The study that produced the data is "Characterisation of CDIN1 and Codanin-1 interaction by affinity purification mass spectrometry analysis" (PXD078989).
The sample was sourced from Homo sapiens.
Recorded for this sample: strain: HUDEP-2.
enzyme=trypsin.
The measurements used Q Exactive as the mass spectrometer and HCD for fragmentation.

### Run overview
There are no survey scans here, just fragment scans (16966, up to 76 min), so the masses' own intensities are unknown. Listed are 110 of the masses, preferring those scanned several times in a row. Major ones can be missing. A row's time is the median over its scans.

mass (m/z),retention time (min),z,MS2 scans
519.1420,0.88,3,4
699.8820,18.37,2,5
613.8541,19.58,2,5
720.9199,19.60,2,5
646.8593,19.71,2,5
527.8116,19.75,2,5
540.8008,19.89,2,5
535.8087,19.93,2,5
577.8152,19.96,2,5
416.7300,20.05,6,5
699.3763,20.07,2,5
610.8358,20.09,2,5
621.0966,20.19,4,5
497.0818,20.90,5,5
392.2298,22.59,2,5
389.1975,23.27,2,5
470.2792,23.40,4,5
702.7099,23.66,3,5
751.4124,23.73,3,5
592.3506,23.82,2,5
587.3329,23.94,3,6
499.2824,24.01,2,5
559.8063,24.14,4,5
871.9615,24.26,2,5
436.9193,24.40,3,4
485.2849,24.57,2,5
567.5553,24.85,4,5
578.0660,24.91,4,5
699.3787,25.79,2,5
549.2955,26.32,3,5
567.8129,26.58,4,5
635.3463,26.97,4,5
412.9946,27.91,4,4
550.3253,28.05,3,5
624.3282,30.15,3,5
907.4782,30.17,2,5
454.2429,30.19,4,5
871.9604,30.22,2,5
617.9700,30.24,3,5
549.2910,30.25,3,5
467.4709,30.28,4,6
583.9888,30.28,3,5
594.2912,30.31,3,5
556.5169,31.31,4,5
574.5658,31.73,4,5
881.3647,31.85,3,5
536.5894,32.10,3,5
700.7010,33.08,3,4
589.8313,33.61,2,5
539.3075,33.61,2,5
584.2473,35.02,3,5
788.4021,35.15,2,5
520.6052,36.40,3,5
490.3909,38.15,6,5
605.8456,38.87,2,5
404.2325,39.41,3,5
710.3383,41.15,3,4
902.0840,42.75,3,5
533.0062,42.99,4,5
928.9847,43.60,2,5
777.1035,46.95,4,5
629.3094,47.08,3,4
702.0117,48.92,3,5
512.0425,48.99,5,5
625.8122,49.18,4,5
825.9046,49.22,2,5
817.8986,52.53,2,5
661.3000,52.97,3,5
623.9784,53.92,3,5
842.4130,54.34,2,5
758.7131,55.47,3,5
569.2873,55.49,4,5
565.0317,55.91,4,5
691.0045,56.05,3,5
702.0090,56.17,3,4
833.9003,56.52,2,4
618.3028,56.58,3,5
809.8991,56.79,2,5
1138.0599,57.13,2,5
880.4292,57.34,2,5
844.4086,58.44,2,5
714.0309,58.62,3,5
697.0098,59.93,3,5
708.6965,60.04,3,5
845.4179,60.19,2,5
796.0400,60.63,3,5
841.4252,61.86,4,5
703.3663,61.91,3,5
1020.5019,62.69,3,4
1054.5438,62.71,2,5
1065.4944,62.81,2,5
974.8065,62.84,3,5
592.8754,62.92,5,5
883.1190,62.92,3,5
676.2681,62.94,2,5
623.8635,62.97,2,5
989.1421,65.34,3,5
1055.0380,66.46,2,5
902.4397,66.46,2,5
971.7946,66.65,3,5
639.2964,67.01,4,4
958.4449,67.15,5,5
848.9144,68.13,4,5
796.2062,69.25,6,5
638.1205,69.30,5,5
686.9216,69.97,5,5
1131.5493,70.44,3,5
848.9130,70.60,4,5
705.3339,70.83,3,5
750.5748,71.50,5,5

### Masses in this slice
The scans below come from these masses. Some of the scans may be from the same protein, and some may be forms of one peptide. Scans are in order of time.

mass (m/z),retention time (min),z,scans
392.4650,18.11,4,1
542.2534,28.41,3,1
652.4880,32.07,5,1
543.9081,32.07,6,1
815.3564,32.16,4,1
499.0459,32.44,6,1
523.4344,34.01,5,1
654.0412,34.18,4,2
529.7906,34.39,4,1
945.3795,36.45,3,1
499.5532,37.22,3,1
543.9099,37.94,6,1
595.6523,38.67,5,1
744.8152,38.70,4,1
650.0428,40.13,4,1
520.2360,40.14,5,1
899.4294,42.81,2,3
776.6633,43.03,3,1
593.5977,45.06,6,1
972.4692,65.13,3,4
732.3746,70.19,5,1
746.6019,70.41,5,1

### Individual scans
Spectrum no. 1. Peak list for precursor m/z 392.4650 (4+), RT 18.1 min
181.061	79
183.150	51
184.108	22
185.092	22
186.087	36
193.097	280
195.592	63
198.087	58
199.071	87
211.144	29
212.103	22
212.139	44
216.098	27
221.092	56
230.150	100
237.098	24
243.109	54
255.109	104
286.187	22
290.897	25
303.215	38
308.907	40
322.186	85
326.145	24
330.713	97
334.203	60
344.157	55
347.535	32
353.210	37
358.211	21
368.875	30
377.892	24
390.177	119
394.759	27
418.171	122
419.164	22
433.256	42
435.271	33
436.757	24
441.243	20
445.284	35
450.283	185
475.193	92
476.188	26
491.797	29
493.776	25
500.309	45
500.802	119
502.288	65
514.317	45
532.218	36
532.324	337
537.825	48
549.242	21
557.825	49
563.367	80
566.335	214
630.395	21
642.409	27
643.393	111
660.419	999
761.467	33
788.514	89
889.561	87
Shortlist:
1) QSGYGGQTKPIFRK (confident)
From: Large ribosomal subunit protein eL42 (RPL36A, P83881) (or a close relative)
Ion assignments:
303.215 → y2
450.283 → y3
563.367 → y4
660.419 → y5
330.713 → y5 2+
788.514 → y6
394.759 → y6 2+
889.561 → y7
445.284 → y7 2+
537.825 → y9 2+
566.335 → y10 2+
377.892 → y10 3+
216.098 → b2
286.187 → y2-NH3
433.256 → y3-NH3
643.393 → y5-NH3
500.309 → y8-H2O 2+
500.802 → y8-NH3 2+
557.825 → y10-NH3 2+
198.087 → b2-H2O
199.071 → b2-NH3
255.109 → b3-H2O
418.171 → b4-H2O
475.193 → b5-H2O
532.218 → b6-H2O
183.150 → int PI-CO
186.087 → int GQ
193.097 → int GY-CO
211.144 → int PI
212.139 → int TK-H2O
221.092 → int GY
230.150 → int TK
243.109 → int GGQ
344.157 → int GGQT
358.211 → int QTK
514.317 → int PIFR

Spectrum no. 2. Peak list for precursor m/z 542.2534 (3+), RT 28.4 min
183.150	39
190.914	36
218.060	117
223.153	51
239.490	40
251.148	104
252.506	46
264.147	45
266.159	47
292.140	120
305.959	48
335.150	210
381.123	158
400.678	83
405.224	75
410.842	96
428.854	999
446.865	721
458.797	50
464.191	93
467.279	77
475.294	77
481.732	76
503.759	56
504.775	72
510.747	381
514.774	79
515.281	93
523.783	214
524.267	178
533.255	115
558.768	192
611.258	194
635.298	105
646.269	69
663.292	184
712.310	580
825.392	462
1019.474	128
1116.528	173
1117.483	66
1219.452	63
Shortlist:
1) KC[Carbamidomethyl]GYPGHLTFEC[Carbamidomethyl]R (confident)
From: Protein SREK1IP1 (SREK1IP1, Q8N9Q2)
Ion assignments:
335.150 → y2
464.191 → y3
611.258 → y4
712.310 → y5
825.392 → y6
481.732 → y7 2+
1019.474 → y8
1116.528 → y9
558.768 → y9 2+
663.292 → b6
400.678 → b7 2+
646.269 → b6-NH3
635.298 → a6
292.140 → int PGH
381.123 → int C[Carbamidomethyl]GY
405.224 → int PGHL

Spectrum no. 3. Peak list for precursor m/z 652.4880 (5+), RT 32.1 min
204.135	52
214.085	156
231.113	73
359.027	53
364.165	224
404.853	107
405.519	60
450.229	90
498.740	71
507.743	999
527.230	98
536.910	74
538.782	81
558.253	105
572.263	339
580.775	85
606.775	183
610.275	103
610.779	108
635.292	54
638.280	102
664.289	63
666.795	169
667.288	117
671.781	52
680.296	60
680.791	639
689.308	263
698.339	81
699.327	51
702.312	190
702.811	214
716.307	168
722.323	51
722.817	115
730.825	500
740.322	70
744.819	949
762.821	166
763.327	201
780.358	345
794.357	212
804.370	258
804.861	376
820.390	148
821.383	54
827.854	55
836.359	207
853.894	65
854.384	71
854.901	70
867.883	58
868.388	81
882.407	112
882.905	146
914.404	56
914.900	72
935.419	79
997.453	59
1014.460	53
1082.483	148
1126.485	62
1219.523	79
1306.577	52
Shortlist:
1) LRREC[Carbamidomethyl]PSDEC[Carbamidomethyl]GAGVFM[Oxidation]ASHFDRHYC[Carbamidomethyl]GK (confident)
From: Ubiquitin-ribosomal protein eS31 fusion protein (RPS27A, P62979)
Ion assignments:
204.135 → y2
364.165 → y3
527.230 → y4
664.289 → y5
820.390 → y6
935.419 → y7
1082.483 → y8
610.275 → y9 2+
1306.577 → y10
689.308 → y11 2+
762.821 → y12 2+
836.359 → y13 2+
914.404 → y15 2+
450.229 → b7 2+
507.743 → b8 2+
572.263 → b9 2+
680.791 → b11 2+
716.307 → b12 2+
744.819 → b13 2+
794.357 → b14 2+
867.883 → b15 2+
680.296 → y11-H2O 2+
730.825 → y12-CH4SO 2+
827.854 → y13-NH3 2+
882.407 → y15-CH4SO 2+
698.339 → b5-NH3
997.453 → b8-NH3
498.740 → b8-H2O 2+
1126.485 → b9-NH3
671.781 → b11-H2O 2+
610.779 → y9 2+ 13C
763.327 → y12 2+ 13C
868.388 → b15 2+ 13C
882.905 → y15-CH4SO 2+ 13C
914.900 → y15 2+ 13C

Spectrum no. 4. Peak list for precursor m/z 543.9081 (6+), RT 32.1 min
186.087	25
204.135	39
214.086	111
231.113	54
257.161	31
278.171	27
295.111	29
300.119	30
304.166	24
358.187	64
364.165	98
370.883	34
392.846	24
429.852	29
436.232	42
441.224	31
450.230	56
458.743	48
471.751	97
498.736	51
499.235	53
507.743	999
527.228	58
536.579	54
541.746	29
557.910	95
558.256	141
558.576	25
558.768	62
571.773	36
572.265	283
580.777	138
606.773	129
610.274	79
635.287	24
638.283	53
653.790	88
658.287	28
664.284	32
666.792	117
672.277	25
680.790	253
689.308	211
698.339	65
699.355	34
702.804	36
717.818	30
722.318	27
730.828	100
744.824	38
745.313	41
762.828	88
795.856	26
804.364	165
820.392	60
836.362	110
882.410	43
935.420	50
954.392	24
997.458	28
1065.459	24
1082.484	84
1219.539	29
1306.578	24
Same neutral mass as scan 3, at another charge and at about the same time. Shared peaks include that scan's y6, y7, y8, y9 2+, y10, y11 2+, y12 2+ and y13 2+.
Shortlist:
1) LRREC[Carbamidomethyl]PSDEC[Carbamidomethyl]GAGVFM[Oxidation]ASHFDRHYC[Carbamidomethyl]GK (confident)
From: Ubiquitin-ribosomal protein eS31 fusion protein (RPS27A, P62979)
Ion assignments:
204.135 → y2
364.165 → y3
527.228 → y4
664.284 → y5
820.392 → y6
935.420 → y7
1082.484 → y8
541.746 → y8 2+
1219.539 → y9
610.274 → y9 2+
1306.578 → y10
653.790 → y10 2+
689.308 → y11 2+
762.828 → y12 2+
836.362 → y13 2+
557.910 → y13 3+
278.171 → b4 2+
358.187 → b5 2+
450.230 → b7 2+
507.743 → b8 2+
572.265 → b9 2+
680.790 → b11 2+
744.824 → b13 2+
1065.459 → y8-NH3
730.828 → y12-CH4SO 2+
804.364 → y13-CH4SO 2+
698.339 → b5-NH3
441.224 → b7-H2O 2+
997.458 → b8-NH3
498.736 → b8-H2O 2+
499.235 → b8-NH3 2+
672.277 → b11-NH3 2+
186.087 → int GAG
295.111 → int FM[Oxidation]
300.119 → int PSD
304.166 → int GVF

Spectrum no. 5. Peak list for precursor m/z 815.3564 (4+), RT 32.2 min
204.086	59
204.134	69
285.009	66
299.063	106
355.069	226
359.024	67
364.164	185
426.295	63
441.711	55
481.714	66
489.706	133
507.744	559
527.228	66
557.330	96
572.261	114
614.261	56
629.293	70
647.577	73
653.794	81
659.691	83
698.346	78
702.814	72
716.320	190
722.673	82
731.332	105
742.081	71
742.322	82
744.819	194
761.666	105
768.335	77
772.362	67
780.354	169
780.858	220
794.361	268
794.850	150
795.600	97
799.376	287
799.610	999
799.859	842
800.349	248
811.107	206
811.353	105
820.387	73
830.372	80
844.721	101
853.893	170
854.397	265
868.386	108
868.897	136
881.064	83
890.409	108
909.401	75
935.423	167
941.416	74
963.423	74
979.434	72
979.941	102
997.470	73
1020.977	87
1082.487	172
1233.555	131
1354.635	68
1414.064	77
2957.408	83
The same neutral mass as scan 3, at another charge and at about the same time. Recurring here: scan 3's b13 2+, b14 2+, y2, y3, y4, y6, y7 and y8.
Shortlist:
1) LRREC[Carbamidomethyl]PSDEC[Carbamidomethyl]GAGVFM[Oxidation]ASHFDRHYC[Carbamidomethyl]GK (confident)
From: Ubiquitin-ribosomal protein eS31 fusion protein (RPS27A, P62979)
Ion assignments:
204.134 → y2
364.164 → y3
527.228 → y4
820.387 → y6
935.423 → y7
1082.487 → y8
653.794 → y10 2+
426.295 → b3
507.744 → b8 2+
572.261 → b9 2+
716.320 → b12 2+
744.819 → b13 2+
794.361 → b14 2+
941.416 → b16 2+
698.346 → b5-NH3
441.711 → b7-NH3 2+
997.470 → b8-NH3
811.107 → precursor-NH3 4+
811.353 → precursor-NH3 4+ 13C

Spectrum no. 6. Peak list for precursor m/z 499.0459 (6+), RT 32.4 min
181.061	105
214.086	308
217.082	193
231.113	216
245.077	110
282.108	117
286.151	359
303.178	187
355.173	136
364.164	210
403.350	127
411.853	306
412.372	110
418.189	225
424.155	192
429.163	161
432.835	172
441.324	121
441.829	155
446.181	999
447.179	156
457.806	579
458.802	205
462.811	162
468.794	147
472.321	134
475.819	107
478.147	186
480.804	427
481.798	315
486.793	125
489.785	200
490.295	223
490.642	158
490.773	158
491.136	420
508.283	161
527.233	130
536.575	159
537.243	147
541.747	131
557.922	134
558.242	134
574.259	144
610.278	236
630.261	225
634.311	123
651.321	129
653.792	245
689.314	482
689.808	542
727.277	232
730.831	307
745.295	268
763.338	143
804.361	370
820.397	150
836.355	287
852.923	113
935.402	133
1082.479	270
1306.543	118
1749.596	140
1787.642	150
Against scan 5, this peptide measures about 269.16 Da lighter. The peaks in common include scan 5's y3, y4, y6, y7, y8 and y10 2+.
Shortlist:
1) REC[Carbamidomethyl]PSDEC[Carbamidomethyl]GAGVFM[Oxidation]ASHFDRHYC[Carbamidomethyl]GK (confident)
From: Ubiquitin-ribosomal protein eS31 fusion protein (RPS27A, P62979)
Ion assignments:
364.164 → y3
527.233 → y4
820.397 → y6
935.402 → y7
1082.479 → y8
541.747 → y8 2+
610.278 → y9 2+
653.792 → y10 2+
689.314 → y11 2+
836.355 → y13 2+
286.151 → b2
446.181 → b3
630.261 → b5
745.295 → b6
804.361 → y13-CH4SO 2+
429.163 → b3-NH3
727.277 → b6-H2O
418.189 → a3

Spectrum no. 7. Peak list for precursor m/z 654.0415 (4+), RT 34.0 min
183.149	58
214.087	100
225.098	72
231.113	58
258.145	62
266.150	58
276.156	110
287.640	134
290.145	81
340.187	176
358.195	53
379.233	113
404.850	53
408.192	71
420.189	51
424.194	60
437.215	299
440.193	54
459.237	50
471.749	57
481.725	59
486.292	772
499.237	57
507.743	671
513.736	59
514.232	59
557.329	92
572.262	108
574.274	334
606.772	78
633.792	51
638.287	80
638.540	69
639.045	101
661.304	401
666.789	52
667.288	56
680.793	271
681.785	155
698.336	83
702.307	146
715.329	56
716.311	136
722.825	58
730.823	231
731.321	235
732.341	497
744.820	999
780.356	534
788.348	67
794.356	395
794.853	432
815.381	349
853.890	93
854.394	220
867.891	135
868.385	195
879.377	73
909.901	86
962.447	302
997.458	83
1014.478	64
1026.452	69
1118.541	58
Compared with scan 5, the neutral mass is about 645.26 Da lighter. Recurring here: that scan's b8 2+, b9 2+, b12 2+, b13 2+ and b14 2+.
Shortlist:
1) LRREC[Carbamidomethyl]PSDEC[Carbamidomethyl]GAGVFM[Oxidation]ASHFDR (confident)
From: Ubiquitin-ribosomal protein eS31 fusion protein (RPS27A, P62979)
Ion assignments:
290.145 → y2
437.215 → y3
574.274 → y4
287.640 → y4 2+
661.304 → y5
732.341 → y6
879.377 → y7
440.193 → y7 2+
1026.452 → y8
1014.478 → b8
507.743 → b8 2+
572.262 → b9 2+
680.793 → b11 2+
716.311 → b12 2+
744.820 → b13 2+
794.356 → b14 2+
867.891 → b15 2+
420.189 → y3-NH3
815.381 → y7-CH4SO
408.192 → y7-CH4SO 2+
962.447 → y8-CH4SO
1118.541 → y10-CH4SO
698.336 → b5-NH3
997.458 → b8-NH3
499.237 → b8-NH3 2+
225.098 → int SH
794.853 → b14 2+ 13C
868.385 → b15 2+ 13C

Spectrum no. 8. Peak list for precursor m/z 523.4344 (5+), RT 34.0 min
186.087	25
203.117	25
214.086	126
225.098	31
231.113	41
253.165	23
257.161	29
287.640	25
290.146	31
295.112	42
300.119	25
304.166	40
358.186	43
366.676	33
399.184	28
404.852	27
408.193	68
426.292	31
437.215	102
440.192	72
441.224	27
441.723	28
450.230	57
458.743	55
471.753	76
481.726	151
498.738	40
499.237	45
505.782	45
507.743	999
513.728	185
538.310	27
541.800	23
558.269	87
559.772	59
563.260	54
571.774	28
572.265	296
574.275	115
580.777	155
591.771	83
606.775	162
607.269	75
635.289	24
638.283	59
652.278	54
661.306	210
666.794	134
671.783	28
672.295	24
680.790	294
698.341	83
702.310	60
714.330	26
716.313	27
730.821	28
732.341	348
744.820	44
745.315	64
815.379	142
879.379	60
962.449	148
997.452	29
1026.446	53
Same neutral mass as scan 7, at another charge and at about the same time. Shared peaks include that scan's y3, y4, y4 2+, y5, y6, y7, y7 2+ and y8.
Shortlist:
1) LRREC[Carbamidomethyl]PSDEC[Carbamidomethyl]GAGVFM[Oxidation]ASHFDR (confident)
From: Ubiquitin-ribosomal protein eS31 fusion protein (RPS27A, P62979)
Ion assignments:
290.146 → y2
437.215 → y3
574.275 → y4
287.640 → y4 2+
661.306 → y5
732.341 → y6
366.676 → y6 2+
879.379 → y7
440.192 → y7 2+
1026.446 → y8
513.728 → y8 2+
563.260 → y9 2+
591.771 → y10 2+
426.292 → b3
358.186 → b5 2+
450.230 → b7 2+
507.743 → b8 2+
572.265 → b9 2+
652.278 → b10 2+
680.790 → b11 2+
716.313 → b12 2+
744.820 → b13 2+
714.330 → y6-H2O
815.379 → y7-CH4SO
408.193 → y7-CH4SO 2+
962.449 → y8-CH4SO
481.726 → y8-CH4SO 2+
559.772 → y10-CH4SO 2+
253.165 → b2-NH3
538.310 → b4-NH3
698.341 → b5-NH3
441.224 → b7-H2O 2+
997.452 → b8-NH3
498.738 → b8-H2O 2+
671.783 → b11-H2O 2+
186.087 → int GAG
225.098 → int SH
295.112 → int FM[Oxidation]
300.119 → int PSD
304.166 → int GVF
441.723 → b7-H2O 2+ 13C
499.237 → b8-H2O 2+ 13C
745.315 → b13 2+ 13C

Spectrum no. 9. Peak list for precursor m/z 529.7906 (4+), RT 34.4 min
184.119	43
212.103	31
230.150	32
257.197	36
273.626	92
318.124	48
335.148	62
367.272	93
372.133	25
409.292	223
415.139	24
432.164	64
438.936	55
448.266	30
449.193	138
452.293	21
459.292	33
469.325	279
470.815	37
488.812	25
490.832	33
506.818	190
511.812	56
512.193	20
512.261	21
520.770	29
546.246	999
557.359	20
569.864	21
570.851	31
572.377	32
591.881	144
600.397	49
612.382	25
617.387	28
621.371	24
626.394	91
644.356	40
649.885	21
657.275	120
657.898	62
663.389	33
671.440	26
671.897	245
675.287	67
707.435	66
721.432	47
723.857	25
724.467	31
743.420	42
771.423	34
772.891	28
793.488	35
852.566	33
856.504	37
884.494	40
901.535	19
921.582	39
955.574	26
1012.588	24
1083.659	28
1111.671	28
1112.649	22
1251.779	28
Shortlist:
1) TTKKIVLRLEC[Carbamidomethyl]VEPNC[Carbamidomethyl]R (confident)
From: Large ribosomal subunit protein eL42 (RPL36A, P83881) (or a close relative)
Ion assignments:
335.148 → y2
449.193 → y3
546.246 → y4
273.626 → y4 2+
675.287 → y5
772.891 → y12 2+
459.292 → b4
230.150 → b4 2+
572.377 → b5
671.440 → b6
470.815 → b8 2+
591.881 → b10 2+
671.897 → b11 2+
448.266 → b11 3+
721.432 → b12 2+
318.124 → y2-NH3
432.164 → y3-NH3
657.275 → y5-H2O
663.389 → b11-NH3 2+
212.103 → int PN
257.197 → int KK
372.133 → int PNC[Carbamidomethyl]

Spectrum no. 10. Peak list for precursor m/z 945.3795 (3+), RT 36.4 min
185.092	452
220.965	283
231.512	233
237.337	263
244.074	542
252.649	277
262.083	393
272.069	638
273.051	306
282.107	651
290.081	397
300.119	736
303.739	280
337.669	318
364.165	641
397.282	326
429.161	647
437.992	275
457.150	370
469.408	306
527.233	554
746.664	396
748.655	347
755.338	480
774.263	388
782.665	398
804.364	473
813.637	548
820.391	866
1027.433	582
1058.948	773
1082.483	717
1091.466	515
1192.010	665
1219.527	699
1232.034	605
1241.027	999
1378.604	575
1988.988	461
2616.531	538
Shortlist:
1) EC[Carbamidomethyl]PSDEC[Carbamidomethyl]GAGVFM[Oxidation]ASHFDRHYC[Carbamidomethyl]GK via the M+1 peak (fairly confident)
From: Ubiquitin-ribosomal protein eS31 fusion protein (RPS27A, P62979)
Ion assignments:
364.165 → y3
527.233 → y4
820.391 → y6
1082.483 → y8
290.081 → b2
272.069 → b2-H2O
262.083 → a2
282.107 → int PSD-H2O
300.119 → int PSD
429.161 → int PSDE

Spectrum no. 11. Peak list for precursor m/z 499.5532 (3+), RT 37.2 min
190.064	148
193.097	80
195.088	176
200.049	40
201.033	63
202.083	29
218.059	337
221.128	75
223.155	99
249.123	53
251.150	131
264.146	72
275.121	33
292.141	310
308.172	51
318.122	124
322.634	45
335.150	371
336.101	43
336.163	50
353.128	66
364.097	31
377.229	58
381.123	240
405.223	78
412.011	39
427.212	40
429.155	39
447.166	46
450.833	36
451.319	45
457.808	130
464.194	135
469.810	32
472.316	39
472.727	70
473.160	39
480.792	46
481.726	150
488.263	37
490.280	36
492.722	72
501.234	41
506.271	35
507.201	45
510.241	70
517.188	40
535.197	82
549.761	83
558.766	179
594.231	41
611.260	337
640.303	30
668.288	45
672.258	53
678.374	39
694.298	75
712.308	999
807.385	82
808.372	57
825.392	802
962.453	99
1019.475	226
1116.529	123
Against scan 2, the neutral mass is about 128.10 Da lighter. Shared peaks include scan 2's y3, y4, y5, y6, y7 2+, y8, y9 and y9 2+. Shifted by that mass: that scan's b6 to 535.197 (b5 here).
Shortlist:
1) C[Carbamidomethyl]GYPGHLTFEC[Carbamidomethyl]R (confident)
From: Protein SREK1IP1 (SREK1IP1, Q8N9Q2)
Ion assignments:
335.150 → y2
464.194 → y3
611.260 → y4
712.308 → y5
825.392 → y6
962.453 → y7
481.726 → y7 2+
1019.475 → y8
510.241 → y8 2+
1116.529 → y9
558.766 → y9 2+
640.303 → y10 2+
218.059 → b2
381.123 → b3
535.197 → b5
672.258 → b6
318.122 → y2-NH3
447.166 → y3-NH3
594.231 → y4-NH3
694.298 → y5-H2O
807.385 → y6-H2O
808.372 → y6-NH3
472.727 → y7-H2O 2+
501.234 → y8-H2O 2+
549.761 → y9-H2O 2+
200.049 → b2-H2O
517.188 → b5-H2O
190.064 → a2
353.128 → a3
507.201 → a5
195.088 → int GH
221.128 → int TF-CO
223.155 → int HL-CO
249.123 → int TF
251.150 → int HL
292.141 → int PGH
308.172 → int GHL
405.223 → int PGHL
506.271 → int PGHLT

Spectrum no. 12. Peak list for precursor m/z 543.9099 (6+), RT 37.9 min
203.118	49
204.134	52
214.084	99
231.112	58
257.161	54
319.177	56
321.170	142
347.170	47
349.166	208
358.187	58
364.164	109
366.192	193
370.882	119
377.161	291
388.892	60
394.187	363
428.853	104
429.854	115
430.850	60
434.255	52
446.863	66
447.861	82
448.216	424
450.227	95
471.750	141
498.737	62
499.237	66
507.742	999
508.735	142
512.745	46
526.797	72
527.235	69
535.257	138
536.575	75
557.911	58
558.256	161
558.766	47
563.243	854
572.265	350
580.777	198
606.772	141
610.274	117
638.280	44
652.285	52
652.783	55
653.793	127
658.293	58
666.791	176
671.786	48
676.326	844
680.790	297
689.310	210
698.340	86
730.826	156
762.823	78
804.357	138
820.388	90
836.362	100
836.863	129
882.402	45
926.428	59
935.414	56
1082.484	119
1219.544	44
Same precursor as scan 4, but 6 min later. The peaks in common include scan 4's y8, y9, y9 2+, y10 2+, y11 2+, y12 2+, y13 2+ and y13 3+.
Shortlist:
1) LRREC[Carbamidomethyl]PSDEC[Carbamidomethyl]GAGVFM[Oxidation]ASHFDRHYC[Carbamidomethyl]GK (confident)
From: Ubiquitin-ribosomal protein eS31 fusion protein (RPS27A, P62979)
Ion assignments:
204.134 → y2
364.164 → y3
820.388 → y6
935.414 → y7
1082.484 → y8
1219.544 → y9
610.274 → y9 2+
653.793 → y10 2+
689.310 → y11 2+
762.823 → y12 2+
836.362 → y13 2+
557.911 → y13 3+
358.187 → b5 2+
450.227 → b7 2+
507.742 → b8 2+
572.265 → b9 2+
652.285 → b10 2+
680.790 → b11 2+
730.826 → y12-CH4SO 2+
804.357 → y13-CH4SO 2+
698.340 → b5-NH3
498.737 → b8-H2O 2+
671.786 → b11-H2O 2+
499.237 → b8-H2O 2+ 13C
652.783 → b10 2+ 13C
836.863 → y13 2+ 13C

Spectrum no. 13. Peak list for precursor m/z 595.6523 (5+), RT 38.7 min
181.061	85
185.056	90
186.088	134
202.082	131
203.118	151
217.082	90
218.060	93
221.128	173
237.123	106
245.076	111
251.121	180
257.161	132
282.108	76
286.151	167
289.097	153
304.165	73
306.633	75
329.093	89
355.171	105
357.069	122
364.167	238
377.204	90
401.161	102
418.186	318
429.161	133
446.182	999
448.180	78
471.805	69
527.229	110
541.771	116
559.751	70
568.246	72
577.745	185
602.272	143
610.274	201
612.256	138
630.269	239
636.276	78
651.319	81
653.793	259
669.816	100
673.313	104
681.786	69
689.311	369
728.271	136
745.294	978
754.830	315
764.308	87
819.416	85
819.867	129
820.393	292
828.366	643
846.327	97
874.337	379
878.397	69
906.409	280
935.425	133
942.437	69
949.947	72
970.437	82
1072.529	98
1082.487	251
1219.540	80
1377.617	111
Shortlist:
1) REC[Carbamidomethyl]PSDEC[Carbamidomethyl]GAGVFMASHFDRHYC[Carbamidomethyl]GK via the M+1 peak (confident)
From: Ubiquitin-ribosomal protein eS31 fusion protein (RPS27A, P62979)
Ion assignments:
364.167 → y3
527.229 → y4
820.393 → y6
935.425 → y7
1082.487 → y8
1219.540 → y9
610.274 → y9 2+
653.793 → y10 2+
1377.617 → y11
689.311 → y11 2+
754.830 → y12 2+
828.366 → y13 2+
906.409 → y15 2+
970.437 → y17 2+
286.151 → b2
446.182 → b3
630.269 → b5
745.294 → b6
874.337 → b7
429.161 → b3-NH3
612.256 → b5-H2O
306.633 → b5-H2O 2+
728.271 → b6-NH3
418.186 → a3
602.272 → a5
186.088 → int GAG
217.082 → int DE-CO
218.060 → int C[Carbamidomethyl]G
245.076 → int DE
289.097 → int C[Carbamidomethyl]GA
304.165 → int GVF

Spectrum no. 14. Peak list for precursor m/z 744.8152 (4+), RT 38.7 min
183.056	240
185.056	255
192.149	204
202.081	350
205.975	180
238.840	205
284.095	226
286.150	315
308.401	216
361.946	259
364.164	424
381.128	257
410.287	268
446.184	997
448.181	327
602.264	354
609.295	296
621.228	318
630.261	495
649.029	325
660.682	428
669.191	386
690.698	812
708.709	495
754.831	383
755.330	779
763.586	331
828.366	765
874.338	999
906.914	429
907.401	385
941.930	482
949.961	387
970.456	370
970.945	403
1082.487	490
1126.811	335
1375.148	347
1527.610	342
Shortlist:
1) REC[Carbamidomethyl]PSDEC[Carbamidomethyl]GAGVFMASHFDRHYC[Carbamidomethyl]GK via the M+3 peak (fairly confident)
From: Ubiquitin-ribosomal protein eS31 fusion protein (RPS27A, P62979)
Ion assignments:
364.164 → y3
1082.487 → y8
754.831 → y12 2+
828.366 → y13 2+
941.930 → y16 2+
286.150 → b2
446.184 → b3
630.261 → b5
874.338 → b7
755.330 → y12 2+ 13C

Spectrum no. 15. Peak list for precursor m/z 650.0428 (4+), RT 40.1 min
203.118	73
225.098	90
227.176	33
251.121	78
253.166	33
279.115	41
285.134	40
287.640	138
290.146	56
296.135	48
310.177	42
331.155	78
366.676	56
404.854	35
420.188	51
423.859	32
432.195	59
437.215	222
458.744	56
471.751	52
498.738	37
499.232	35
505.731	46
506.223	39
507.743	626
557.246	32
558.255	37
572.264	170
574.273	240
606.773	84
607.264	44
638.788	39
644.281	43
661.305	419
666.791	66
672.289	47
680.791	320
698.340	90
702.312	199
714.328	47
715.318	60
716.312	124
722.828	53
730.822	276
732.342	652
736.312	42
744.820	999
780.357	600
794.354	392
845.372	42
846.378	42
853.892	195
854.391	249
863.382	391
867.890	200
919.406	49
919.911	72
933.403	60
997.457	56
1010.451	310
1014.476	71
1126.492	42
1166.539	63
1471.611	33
Compared with scan 8, the neutral mass is about 15.99 Da lighter. Shared peaks include scan 8's b13 2+, y2, y3, y4, y4 2+, y5, y6 and y6 2+. Shifted by that mass, divided by the ion's charge: that scan's y7 to 863.382, y7 2+ to 432.195, y8 to 1010.451, y8 2+ to 505.731.
Shortlist:
1) LRREC[Carbamidomethyl]PSDEC[Carbamidomethyl]GAGVFMASHFDR (confident)
From: Ubiquitin-ribosomal protein eS31 fusion protein (RPS27A, P62979)
Ion assignments:
290.146 → y2
437.215 → y3
574.273 → y4
287.640 → y4 2+
661.305 → y5
331.155 → y5 2+
732.342 → y6
366.676 → y6 2+
863.382 → y7
432.195 → y7 2+
1010.451 → y8
505.731 → y8 2+
1166.539 → y10
1014.476 → b8
507.743 → b8 2+
572.264 → b9 2+
680.791 → b11 2+
716.312 → b12 2+
744.820 → b13 2+
794.354 → b14 2+
867.890 → b15 2+
933.403 → b16 2+
420.188 → y3-NH3
557.246 → y4-NH3
644.281 → y5-NH3
714.328 → y6-H2O
715.318 → y6-NH3
845.372 → y7-H2O
253.166 → b2-NH3
698.340 → b5-NH3
997.457 → b8-NH3
498.738 → b8-H2O 2+
499.232 → b8-NH3 2+
1126.492 → b9-NH3
1471.611 → b13-NH3
736.312 → b13-NH3 2+
225.098 → int SH
251.121 → int FM-CO
279.115 → int FM
285.134 → int HF
296.135 → int ASH
846.378 → y7-H2O 13C

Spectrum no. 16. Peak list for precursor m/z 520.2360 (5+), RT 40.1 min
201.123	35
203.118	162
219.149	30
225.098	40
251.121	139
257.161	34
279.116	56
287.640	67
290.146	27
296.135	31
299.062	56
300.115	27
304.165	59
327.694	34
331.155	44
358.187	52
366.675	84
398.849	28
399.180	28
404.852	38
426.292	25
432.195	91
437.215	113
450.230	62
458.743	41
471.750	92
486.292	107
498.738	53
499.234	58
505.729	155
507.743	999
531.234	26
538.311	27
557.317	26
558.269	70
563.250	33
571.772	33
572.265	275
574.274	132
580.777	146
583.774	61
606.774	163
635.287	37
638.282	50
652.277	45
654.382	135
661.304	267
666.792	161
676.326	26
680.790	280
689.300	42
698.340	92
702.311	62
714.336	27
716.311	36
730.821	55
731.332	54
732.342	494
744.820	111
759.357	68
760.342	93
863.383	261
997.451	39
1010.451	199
The same neutral mass as scan 15, at another charge and at about the same time. The peaks in common include scan 15's y5, y5 2+, y6, y6 2+, y7, y7 2+, y8 and y8 2+.
Shortlist:
1) LRREC[Carbamidomethyl]PSDEC[Carbamidomethyl]GAGVFMASHFDR (confident)
From: Ubiquitin-ribosomal protein eS31 fusion protein (RPS27A, P62979)
Ion assignments:
290.146 → y2
437.215 → y3
574.274 → y4
287.640 → y4 2+
661.304 → y5
331.155 → y5 2+
732.342 → y6
366.675 → y6 2+
863.383 → y7
432.195 → y7 2+
1010.451 → y8
505.729 → y8 2+
583.774 → y10 2+
426.292 → b3
358.187 → b5 2+
450.230 → b7 2+
507.743 → b8 2+
572.265 → b9 2+
652.277 → b10 2+
680.790 → b11 2+
716.311 → b12 2+
744.820 → b13 2+
714.336 → y6-H2O
538.311 → b4-NH3
698.340 → b5-NH3
997.451 → b8-NH3
498.738 → b8-H2O 2+
499.234 → b8-NH3 2+
225.098 → int SH
251.121 → int FM-CO
279.116 → int FM
296.135 → int ASH
304.165 → int GVF

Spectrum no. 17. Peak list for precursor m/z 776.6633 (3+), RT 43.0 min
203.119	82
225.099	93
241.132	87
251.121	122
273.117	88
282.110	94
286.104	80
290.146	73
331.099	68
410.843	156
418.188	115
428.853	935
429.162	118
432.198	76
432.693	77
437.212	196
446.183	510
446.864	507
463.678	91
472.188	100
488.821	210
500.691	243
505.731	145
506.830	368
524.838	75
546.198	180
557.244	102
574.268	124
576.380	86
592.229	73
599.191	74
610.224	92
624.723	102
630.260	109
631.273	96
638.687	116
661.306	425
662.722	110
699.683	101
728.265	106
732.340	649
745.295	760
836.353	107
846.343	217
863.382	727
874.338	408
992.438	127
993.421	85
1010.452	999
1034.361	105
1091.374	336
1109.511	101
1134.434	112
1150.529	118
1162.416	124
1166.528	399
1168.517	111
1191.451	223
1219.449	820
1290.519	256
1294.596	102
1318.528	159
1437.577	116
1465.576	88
Compared with scan 15, the neutral mass is about 269.17 Da lighter. Recurring here: that scan's y4, y5, y6, y7, y7 2+, y8, y8 2+ and y10. Moved by the same mass, divided by the ion's charge: that scan's b8 to 745.295 (b6 here), b11 2+ to 546.198 (b9 2+ here), b13 2+ to 610.224 (b11 2+ here).
Shortlist:
1) REC[Carbamidomethyl]PSDEC[Carbamidomethyl]GAGVFMASHFDR (confident)
From: Ubiquitin-ribosomal protein eS31 fusion protein (RPS27A, P62979)
Ion assignments:
290.146 → y2
437.212 → y3
574.268 → y4
661.306 → y5
732.340 → y6
863.382 → y7
432.198 → y7 2+
1010.452 → y8
505.731 → y8 2+
1109.511 → y9
1166.528 → y10
1294.596 → y12
446.183 → b3
630.260 → b5
745.295 → b6
874.338 → b7
1034.361 → b8
1091.374 → b9
546.198 → b9 2+
1162.416 → b10
1219.449 → b11
610.224 → b11 2+
1318.528 → b12
1465.576 → b13
273.117 → y2-NH3
557.244 → y4-NH3
846.343 → y7-NH3
992.438 → y8-H2O
993.421 → y8-NH3
1437.577 → y13-NH3
429.162 → b3-NH3
728.265 → b6-NH3
418.188 → a3
1134.434 → a10
1191.451 → a11
1290.519 → a12
225.099 → int SH

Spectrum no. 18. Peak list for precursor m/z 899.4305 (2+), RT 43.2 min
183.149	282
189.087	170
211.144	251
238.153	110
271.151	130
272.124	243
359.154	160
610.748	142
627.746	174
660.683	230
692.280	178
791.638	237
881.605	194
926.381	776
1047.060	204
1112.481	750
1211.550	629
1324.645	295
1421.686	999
Shortlist:
1) TSTSPIVK[Carboxymethyl]SFNRNEC[Carbamidomethyl] (leaning)
Ion assignments:
692.280 → y5
926.381 → y7
1112.481 → y8
1211.550 → y9
1324.645 → y10
1421.686 → y11
189.087 → b2
272.124 → b3-H2O
359.154 → b4-H2O
183.149 → int PI-CO
211.144 → int PI
271.151 → int NR

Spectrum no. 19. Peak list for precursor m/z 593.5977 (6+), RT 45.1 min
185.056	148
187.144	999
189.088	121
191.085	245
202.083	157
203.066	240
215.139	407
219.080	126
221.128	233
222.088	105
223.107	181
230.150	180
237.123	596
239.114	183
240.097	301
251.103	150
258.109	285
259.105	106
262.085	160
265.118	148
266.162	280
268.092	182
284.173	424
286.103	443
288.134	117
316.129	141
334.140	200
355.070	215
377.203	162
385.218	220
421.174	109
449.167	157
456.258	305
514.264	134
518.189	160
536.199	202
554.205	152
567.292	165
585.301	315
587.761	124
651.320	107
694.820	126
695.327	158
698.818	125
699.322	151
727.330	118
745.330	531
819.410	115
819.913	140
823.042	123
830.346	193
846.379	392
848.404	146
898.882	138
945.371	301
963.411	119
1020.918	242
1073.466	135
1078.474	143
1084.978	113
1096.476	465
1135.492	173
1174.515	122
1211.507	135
Shortlist:
1) DSTYSMSSTLTLTKDEYERHN[Deamidated]SYTC[Carbamidomethyl]EATHK (confident)
Ion assignments:
284.173 → y2
385.218 → y3
456.258 → y4
585.301 → y5
745.330 → y6
846.379 → y7
1096.476 → y9
1211.507 → y10
898.882 → y14 2+
963.411 → y15 2+
1020.918 → y16 2+
1084.978 → y17 2+
1135.492 → y18 2+
203.066 → b2
554.205 → b5
1073.466 → b10
1174.515 → b11
266.162 → y2-H2O
567.292 → y5-H2O
727.330 → y6-H2O
1078.474 → y9-H2O
185.056 → b2-H2O
286.103 → b3-H2O
449.167 → b4-H2O
536.199 → b5-H2O
187.144 → int TL-CO
189.088 → int ST
191.085 → int SM-CO
215.139 → int TL
219.080 → int SM
223.107 → int YS-CO
230.150 → int TK
237.123 → int TY-CO
239.114 → int TH
251.103 → int YS
262.085 → int TC[Carbamidomethyl]
265.118 → int TY

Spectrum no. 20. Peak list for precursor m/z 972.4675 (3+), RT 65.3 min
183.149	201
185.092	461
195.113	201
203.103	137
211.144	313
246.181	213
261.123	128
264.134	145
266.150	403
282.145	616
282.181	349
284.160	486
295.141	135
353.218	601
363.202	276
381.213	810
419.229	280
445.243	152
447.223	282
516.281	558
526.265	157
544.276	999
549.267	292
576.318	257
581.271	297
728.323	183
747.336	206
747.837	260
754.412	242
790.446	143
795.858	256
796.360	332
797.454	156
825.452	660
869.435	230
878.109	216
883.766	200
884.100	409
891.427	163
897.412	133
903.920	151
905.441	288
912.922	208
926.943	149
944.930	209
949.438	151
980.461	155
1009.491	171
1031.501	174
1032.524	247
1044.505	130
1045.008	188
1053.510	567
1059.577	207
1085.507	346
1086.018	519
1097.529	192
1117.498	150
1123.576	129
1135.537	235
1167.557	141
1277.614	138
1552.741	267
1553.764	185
Shortlist:
1) TTPPSVYPLAPGC[Carbamidomethyl]GDTT[Phospho]GSSVTLGC[Carbamidomethyl]LVK (doubtful)
2) TTPPSVYPLAPGC[Carbamidomethyl]GDT[Phospho]TGSSVTLGC[Carbamidomethyl]LVK (doubtful)
3) TTPPSVYPLAPGC[Carbamidomethyl]GDTTGS[Phospho]SVTLGC[Carbamidomethyl]LVK (doubtful)
4) TTPPSVYPLAPGC[Carbamidomethyl]GDTTGSS[Phospho]VTLGC[Carbamidomethyl]LVK (doubtful)
Same sequence; the site is what is uncertain.
Ion assignments, assuming the first:
246.181 → y2
576.318 → y5
790.446 → y7
1085.507 → y21 2+
203.103 → b2
1167.557 → y23-H3PO4 2+
185.092 → b2-H2O
282.145 → b3-H2O
1086.018 → y21 2+ 13C

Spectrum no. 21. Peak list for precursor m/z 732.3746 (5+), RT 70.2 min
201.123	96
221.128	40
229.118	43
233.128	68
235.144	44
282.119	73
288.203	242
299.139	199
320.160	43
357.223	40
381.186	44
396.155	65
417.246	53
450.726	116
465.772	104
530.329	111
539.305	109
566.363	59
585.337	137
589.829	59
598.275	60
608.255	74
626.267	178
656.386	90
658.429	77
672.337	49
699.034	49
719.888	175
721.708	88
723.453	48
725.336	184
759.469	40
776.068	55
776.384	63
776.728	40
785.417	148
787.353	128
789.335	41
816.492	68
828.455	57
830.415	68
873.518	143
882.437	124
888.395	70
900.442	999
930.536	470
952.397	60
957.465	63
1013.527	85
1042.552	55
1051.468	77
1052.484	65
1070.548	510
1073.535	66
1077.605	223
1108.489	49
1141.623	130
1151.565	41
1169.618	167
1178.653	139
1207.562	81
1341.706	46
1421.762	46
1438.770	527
Shortlist:
1) QHTKAIELLQEFSDQHPENAAEIKLT[Phospho]M[Oxidation]AQLK (tentative)
From: Signal recognition particle subunit SRP72 (SRP72, O76094), if the peptide is right
Ion assignments:
787.353 → y6
900.442 → y7
450.726 → y7 2+
1141.623 → y9
1341.706 → y11
882.437 → y7-H2O
1421.762 → b12-NH3

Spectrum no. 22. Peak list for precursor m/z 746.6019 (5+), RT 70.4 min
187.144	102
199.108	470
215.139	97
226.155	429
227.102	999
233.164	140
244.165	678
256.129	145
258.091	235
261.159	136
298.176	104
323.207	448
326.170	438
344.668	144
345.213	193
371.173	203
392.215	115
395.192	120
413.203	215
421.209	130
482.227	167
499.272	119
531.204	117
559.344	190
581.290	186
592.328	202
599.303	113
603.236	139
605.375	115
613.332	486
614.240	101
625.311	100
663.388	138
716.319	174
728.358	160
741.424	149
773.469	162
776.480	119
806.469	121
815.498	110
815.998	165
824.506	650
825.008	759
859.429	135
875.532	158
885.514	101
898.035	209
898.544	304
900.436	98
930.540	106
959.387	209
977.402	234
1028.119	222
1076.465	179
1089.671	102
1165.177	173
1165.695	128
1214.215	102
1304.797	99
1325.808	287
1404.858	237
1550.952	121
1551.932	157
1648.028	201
Shortlist:
1) GC[Carbamidomethyl]KPC[Carbamidomethyl]IC[Carbamidomethyl]TVPEVSSVFIFPPKPKDVLTITLTPK (fairly confident)
Ion assignments:
244.165 → y2
345.213 → y3
559.344 → y5
773.469 → y7
1325.808 → y12
1550.952 → y14
824.506 → y15 2+
898.035 → y16 2+
1028.119 → y18 2+
1214.215 → y22 2+
603.236 → b5
716.319 → b6
977.402 → b8
1076.465 → b9
226.155 → y2-H2O
815.498 → y15-H2O 2+
815.998 → y15-NH3 2+
959.387 → b8-H2O
298.176 → int TVP
323.207 → int PPK
326.170 → int VPE
371.173 → int PC[Carbamidomethyl]I
413.203 → int PEVS
421.209 → int SSVF
499.272 → int KPC[Carbamidomethyl]I
531.204 → int PC[Carbamidomethyl]IC[Carbamidomethyl]
599.303 → int PEVSSV
825.008 → y15 2+ 13C
898.544 → y16 2+ 13C

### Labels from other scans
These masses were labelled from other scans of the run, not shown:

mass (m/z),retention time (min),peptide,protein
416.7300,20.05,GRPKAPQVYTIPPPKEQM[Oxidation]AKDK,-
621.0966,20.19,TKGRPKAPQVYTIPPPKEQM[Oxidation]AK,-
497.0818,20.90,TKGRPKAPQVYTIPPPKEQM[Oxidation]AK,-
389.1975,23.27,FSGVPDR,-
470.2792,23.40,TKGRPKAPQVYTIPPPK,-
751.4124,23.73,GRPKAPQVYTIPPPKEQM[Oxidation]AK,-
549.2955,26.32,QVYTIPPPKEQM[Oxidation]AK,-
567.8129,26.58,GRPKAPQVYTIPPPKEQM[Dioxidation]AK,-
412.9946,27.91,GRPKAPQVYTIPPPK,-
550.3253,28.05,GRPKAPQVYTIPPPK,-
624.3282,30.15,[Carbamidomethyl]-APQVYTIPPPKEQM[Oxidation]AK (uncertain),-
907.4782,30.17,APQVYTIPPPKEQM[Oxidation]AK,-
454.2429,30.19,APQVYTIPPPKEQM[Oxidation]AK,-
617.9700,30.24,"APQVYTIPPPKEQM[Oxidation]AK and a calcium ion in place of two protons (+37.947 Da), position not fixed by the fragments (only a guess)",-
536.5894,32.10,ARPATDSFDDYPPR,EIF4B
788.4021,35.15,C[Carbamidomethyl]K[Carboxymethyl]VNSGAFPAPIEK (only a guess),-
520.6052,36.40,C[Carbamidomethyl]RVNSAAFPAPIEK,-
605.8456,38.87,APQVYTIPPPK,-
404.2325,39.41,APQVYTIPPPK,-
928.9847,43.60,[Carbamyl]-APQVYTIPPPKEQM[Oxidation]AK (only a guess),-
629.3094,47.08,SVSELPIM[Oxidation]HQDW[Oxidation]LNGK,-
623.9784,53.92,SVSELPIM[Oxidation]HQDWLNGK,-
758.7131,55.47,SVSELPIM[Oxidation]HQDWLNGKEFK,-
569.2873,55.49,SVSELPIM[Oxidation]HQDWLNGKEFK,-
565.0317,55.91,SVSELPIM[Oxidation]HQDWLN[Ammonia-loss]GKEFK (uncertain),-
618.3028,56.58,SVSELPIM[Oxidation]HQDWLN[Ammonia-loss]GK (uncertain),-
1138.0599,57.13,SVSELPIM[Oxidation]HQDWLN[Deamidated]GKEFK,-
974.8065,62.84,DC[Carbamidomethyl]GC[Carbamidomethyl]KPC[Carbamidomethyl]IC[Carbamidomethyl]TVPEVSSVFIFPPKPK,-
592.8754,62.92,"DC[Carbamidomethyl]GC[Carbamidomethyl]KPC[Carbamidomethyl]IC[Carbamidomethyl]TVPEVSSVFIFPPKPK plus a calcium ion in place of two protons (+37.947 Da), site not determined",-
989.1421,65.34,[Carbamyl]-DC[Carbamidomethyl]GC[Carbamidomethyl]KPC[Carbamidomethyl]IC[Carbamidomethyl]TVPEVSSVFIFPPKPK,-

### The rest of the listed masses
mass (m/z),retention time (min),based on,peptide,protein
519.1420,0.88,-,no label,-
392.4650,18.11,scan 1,QSGYGGQTKPIFRK,RPL36A (or a close relative)
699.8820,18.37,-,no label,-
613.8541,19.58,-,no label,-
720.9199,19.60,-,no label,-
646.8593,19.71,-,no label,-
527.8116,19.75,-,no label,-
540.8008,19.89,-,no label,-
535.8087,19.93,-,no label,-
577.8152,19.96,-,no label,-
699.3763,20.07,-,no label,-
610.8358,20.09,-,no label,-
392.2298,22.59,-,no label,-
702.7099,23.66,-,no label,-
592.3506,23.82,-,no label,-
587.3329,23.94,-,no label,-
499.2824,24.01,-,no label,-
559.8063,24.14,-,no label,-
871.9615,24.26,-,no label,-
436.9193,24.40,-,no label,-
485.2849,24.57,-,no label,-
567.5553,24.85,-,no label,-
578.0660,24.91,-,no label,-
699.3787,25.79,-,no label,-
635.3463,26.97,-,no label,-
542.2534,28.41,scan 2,KC[Carbamidomethyl]GYPGHLTFEC[Carbamidomethyl]R,SREK1IP1
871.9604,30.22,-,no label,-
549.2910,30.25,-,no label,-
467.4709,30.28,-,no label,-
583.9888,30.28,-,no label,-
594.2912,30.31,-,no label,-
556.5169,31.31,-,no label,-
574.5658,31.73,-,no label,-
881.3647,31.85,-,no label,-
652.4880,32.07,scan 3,LRREC[Carbamidomethyl]PSDEC[Carbamidomethyl]GAGVFM[Oxidation]ASHFDRHYC[Carbamidomethyl]GK,RPS27A
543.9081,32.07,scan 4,LRREC[Carbamidomethyl]PSDEC[Carbamidomethyl]GAGVFM[Oxidation]ASHFDRHYC[Carbamidomethyl]GK,RPS27A
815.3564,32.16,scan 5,LRREC[Carbamidomethyl]PSDEC[Carbamidomethyl]GAGVFM[Oxidation]ASHFDRHYC[Carbamidomethyl]GK,RPS27A
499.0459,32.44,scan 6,REC[Carbamidomethyl]PSDEC[Carbamidomethyl]GAGVFM[Oxidation]ASHFDRHYC[Carbamidomethyl]GK,RPS27A
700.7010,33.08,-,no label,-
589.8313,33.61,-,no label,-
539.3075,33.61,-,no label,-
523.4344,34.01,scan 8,LRREC[Carbamidomethyl]PSDEC[Carbamidomethyl]GAGVFM[Oxidation]ASHFDR,RPS27A
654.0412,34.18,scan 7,LRREC[Carbamidomethyl]PSDEC[Carbamidomethyl]GAGVFM[Oxidation]ASHFDR,RPS27A
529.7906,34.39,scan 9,TTKKIVLRLEC[Carbamidomethyl]VEPNC[Carbamidomethyl]R,RPL36A (or a close relative)
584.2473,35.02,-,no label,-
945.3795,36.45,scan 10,EC[Carbamidomethyl]PSDEC[Carbamidomethyl]GAGVFM[Oxidation]ASHFDRHYC[Carbamidomethyl]GK via the M+1 peak,RPS27A
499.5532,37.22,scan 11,C[Carbamidomethyl]GYPGHLTFEC[Carbamidomethyl]R,SREK1IP1
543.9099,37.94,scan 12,LRREC[Carbamidomethyl]PSDEC[Carbamidomethyl]GAGVFM[Oxidation]ASHFDRHYC[Carbamidomethyl]GK,RPS27A
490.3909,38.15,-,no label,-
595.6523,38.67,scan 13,REC[Carbamidomethyl]PSDEC[Carbamidomethyl]GAGVFMASHFDRHYC[Carbamidomethyl]GK via the M+1 peak,RPS27A
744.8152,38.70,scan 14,REC[Carbamidomethyl]PSDEC[Carbamidomethyl]GAGVFMASHFDRHYC[Carbamidomethyl]GK via the M+3 peak,RPS27A
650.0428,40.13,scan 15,LRREC[Carbamidomethyl]PSDEC[Carbamidomethyl]GAGVFMASHFDR,RPS27A
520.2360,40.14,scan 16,LRREC[Carbamidomethyl]PSDEC[Carbamidomethyl]GAGVFMASHFDR,RPS27A
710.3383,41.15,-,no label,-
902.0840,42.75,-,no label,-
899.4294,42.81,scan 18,TSTSPIVK[Carboxymethyl]SFNRNEC[Carbamidomethyl] (uncertain),-
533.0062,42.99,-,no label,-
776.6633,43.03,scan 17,REC[Carbamidomethyl]PSDEC[Carbamidomethyl]GAGVFMASHFDR,RPS27A
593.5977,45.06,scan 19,DSTYSMSSTLTLTKDEYERHN[Deamidated]SYTC[Carbamidomethyl]EATHK,-
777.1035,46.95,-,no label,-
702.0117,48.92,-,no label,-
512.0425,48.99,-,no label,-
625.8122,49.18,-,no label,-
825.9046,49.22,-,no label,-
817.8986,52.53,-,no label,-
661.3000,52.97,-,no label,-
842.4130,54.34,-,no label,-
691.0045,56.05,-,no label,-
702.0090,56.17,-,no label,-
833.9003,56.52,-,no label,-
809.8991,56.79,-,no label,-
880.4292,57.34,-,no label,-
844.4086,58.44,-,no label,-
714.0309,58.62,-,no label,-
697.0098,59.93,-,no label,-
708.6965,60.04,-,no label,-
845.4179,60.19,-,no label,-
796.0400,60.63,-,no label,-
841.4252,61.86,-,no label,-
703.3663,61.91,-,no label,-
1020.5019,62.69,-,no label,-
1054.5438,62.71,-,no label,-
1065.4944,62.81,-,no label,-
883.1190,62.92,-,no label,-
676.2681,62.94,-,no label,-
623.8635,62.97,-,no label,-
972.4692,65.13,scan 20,TTPPSVYPLAPGC[Carbamidomethyl]GDTT[Phospho]GSSVTLGC[Carbamidomethyl]LVK (only a guess),-
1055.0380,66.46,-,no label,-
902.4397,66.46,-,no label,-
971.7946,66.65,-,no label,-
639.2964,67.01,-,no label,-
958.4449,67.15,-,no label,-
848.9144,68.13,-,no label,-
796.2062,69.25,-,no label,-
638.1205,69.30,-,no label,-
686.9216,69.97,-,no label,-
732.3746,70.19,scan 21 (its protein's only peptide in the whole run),QHTKAIELLQEFSDQHPENAAEIKLT[Phospho]M[Oxidation]AQLK (uncertain),"SRP72, if the peptide is right (rests on one peptide)"
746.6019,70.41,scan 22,GC[Carbamidomethyl]KPC[Carbamidomethyl]IC[Carbamidomethyl]TVPEVSSVFIFPPKPKDVLTITLTPK,-
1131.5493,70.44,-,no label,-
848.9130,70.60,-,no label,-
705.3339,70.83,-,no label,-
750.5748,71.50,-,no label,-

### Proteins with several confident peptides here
- Scans 1 and 9: 2 peptides of Large ribosomal subunit protein eL42 (RPL36A, P83881). These scans cover residues 45-58 and 62-78 of its 106 residues. Each could also come from a close relative.
- Scans 2 and 11: 2 peptides of Protein SREK1IP1 (SREK1IP1, Q8N9Q2). These scans cover residues 17-29 of its 155 residues.
- Scans 3, 4, 5, 6, 7, 8, 10, 12, 13, 14, 15, 16 and 17: 5 peptides of Ubiquitin-ribosomal protein eS31 fusion protein (RPS27A, P62979). These scans cover residues 117-143 of its 156 residues.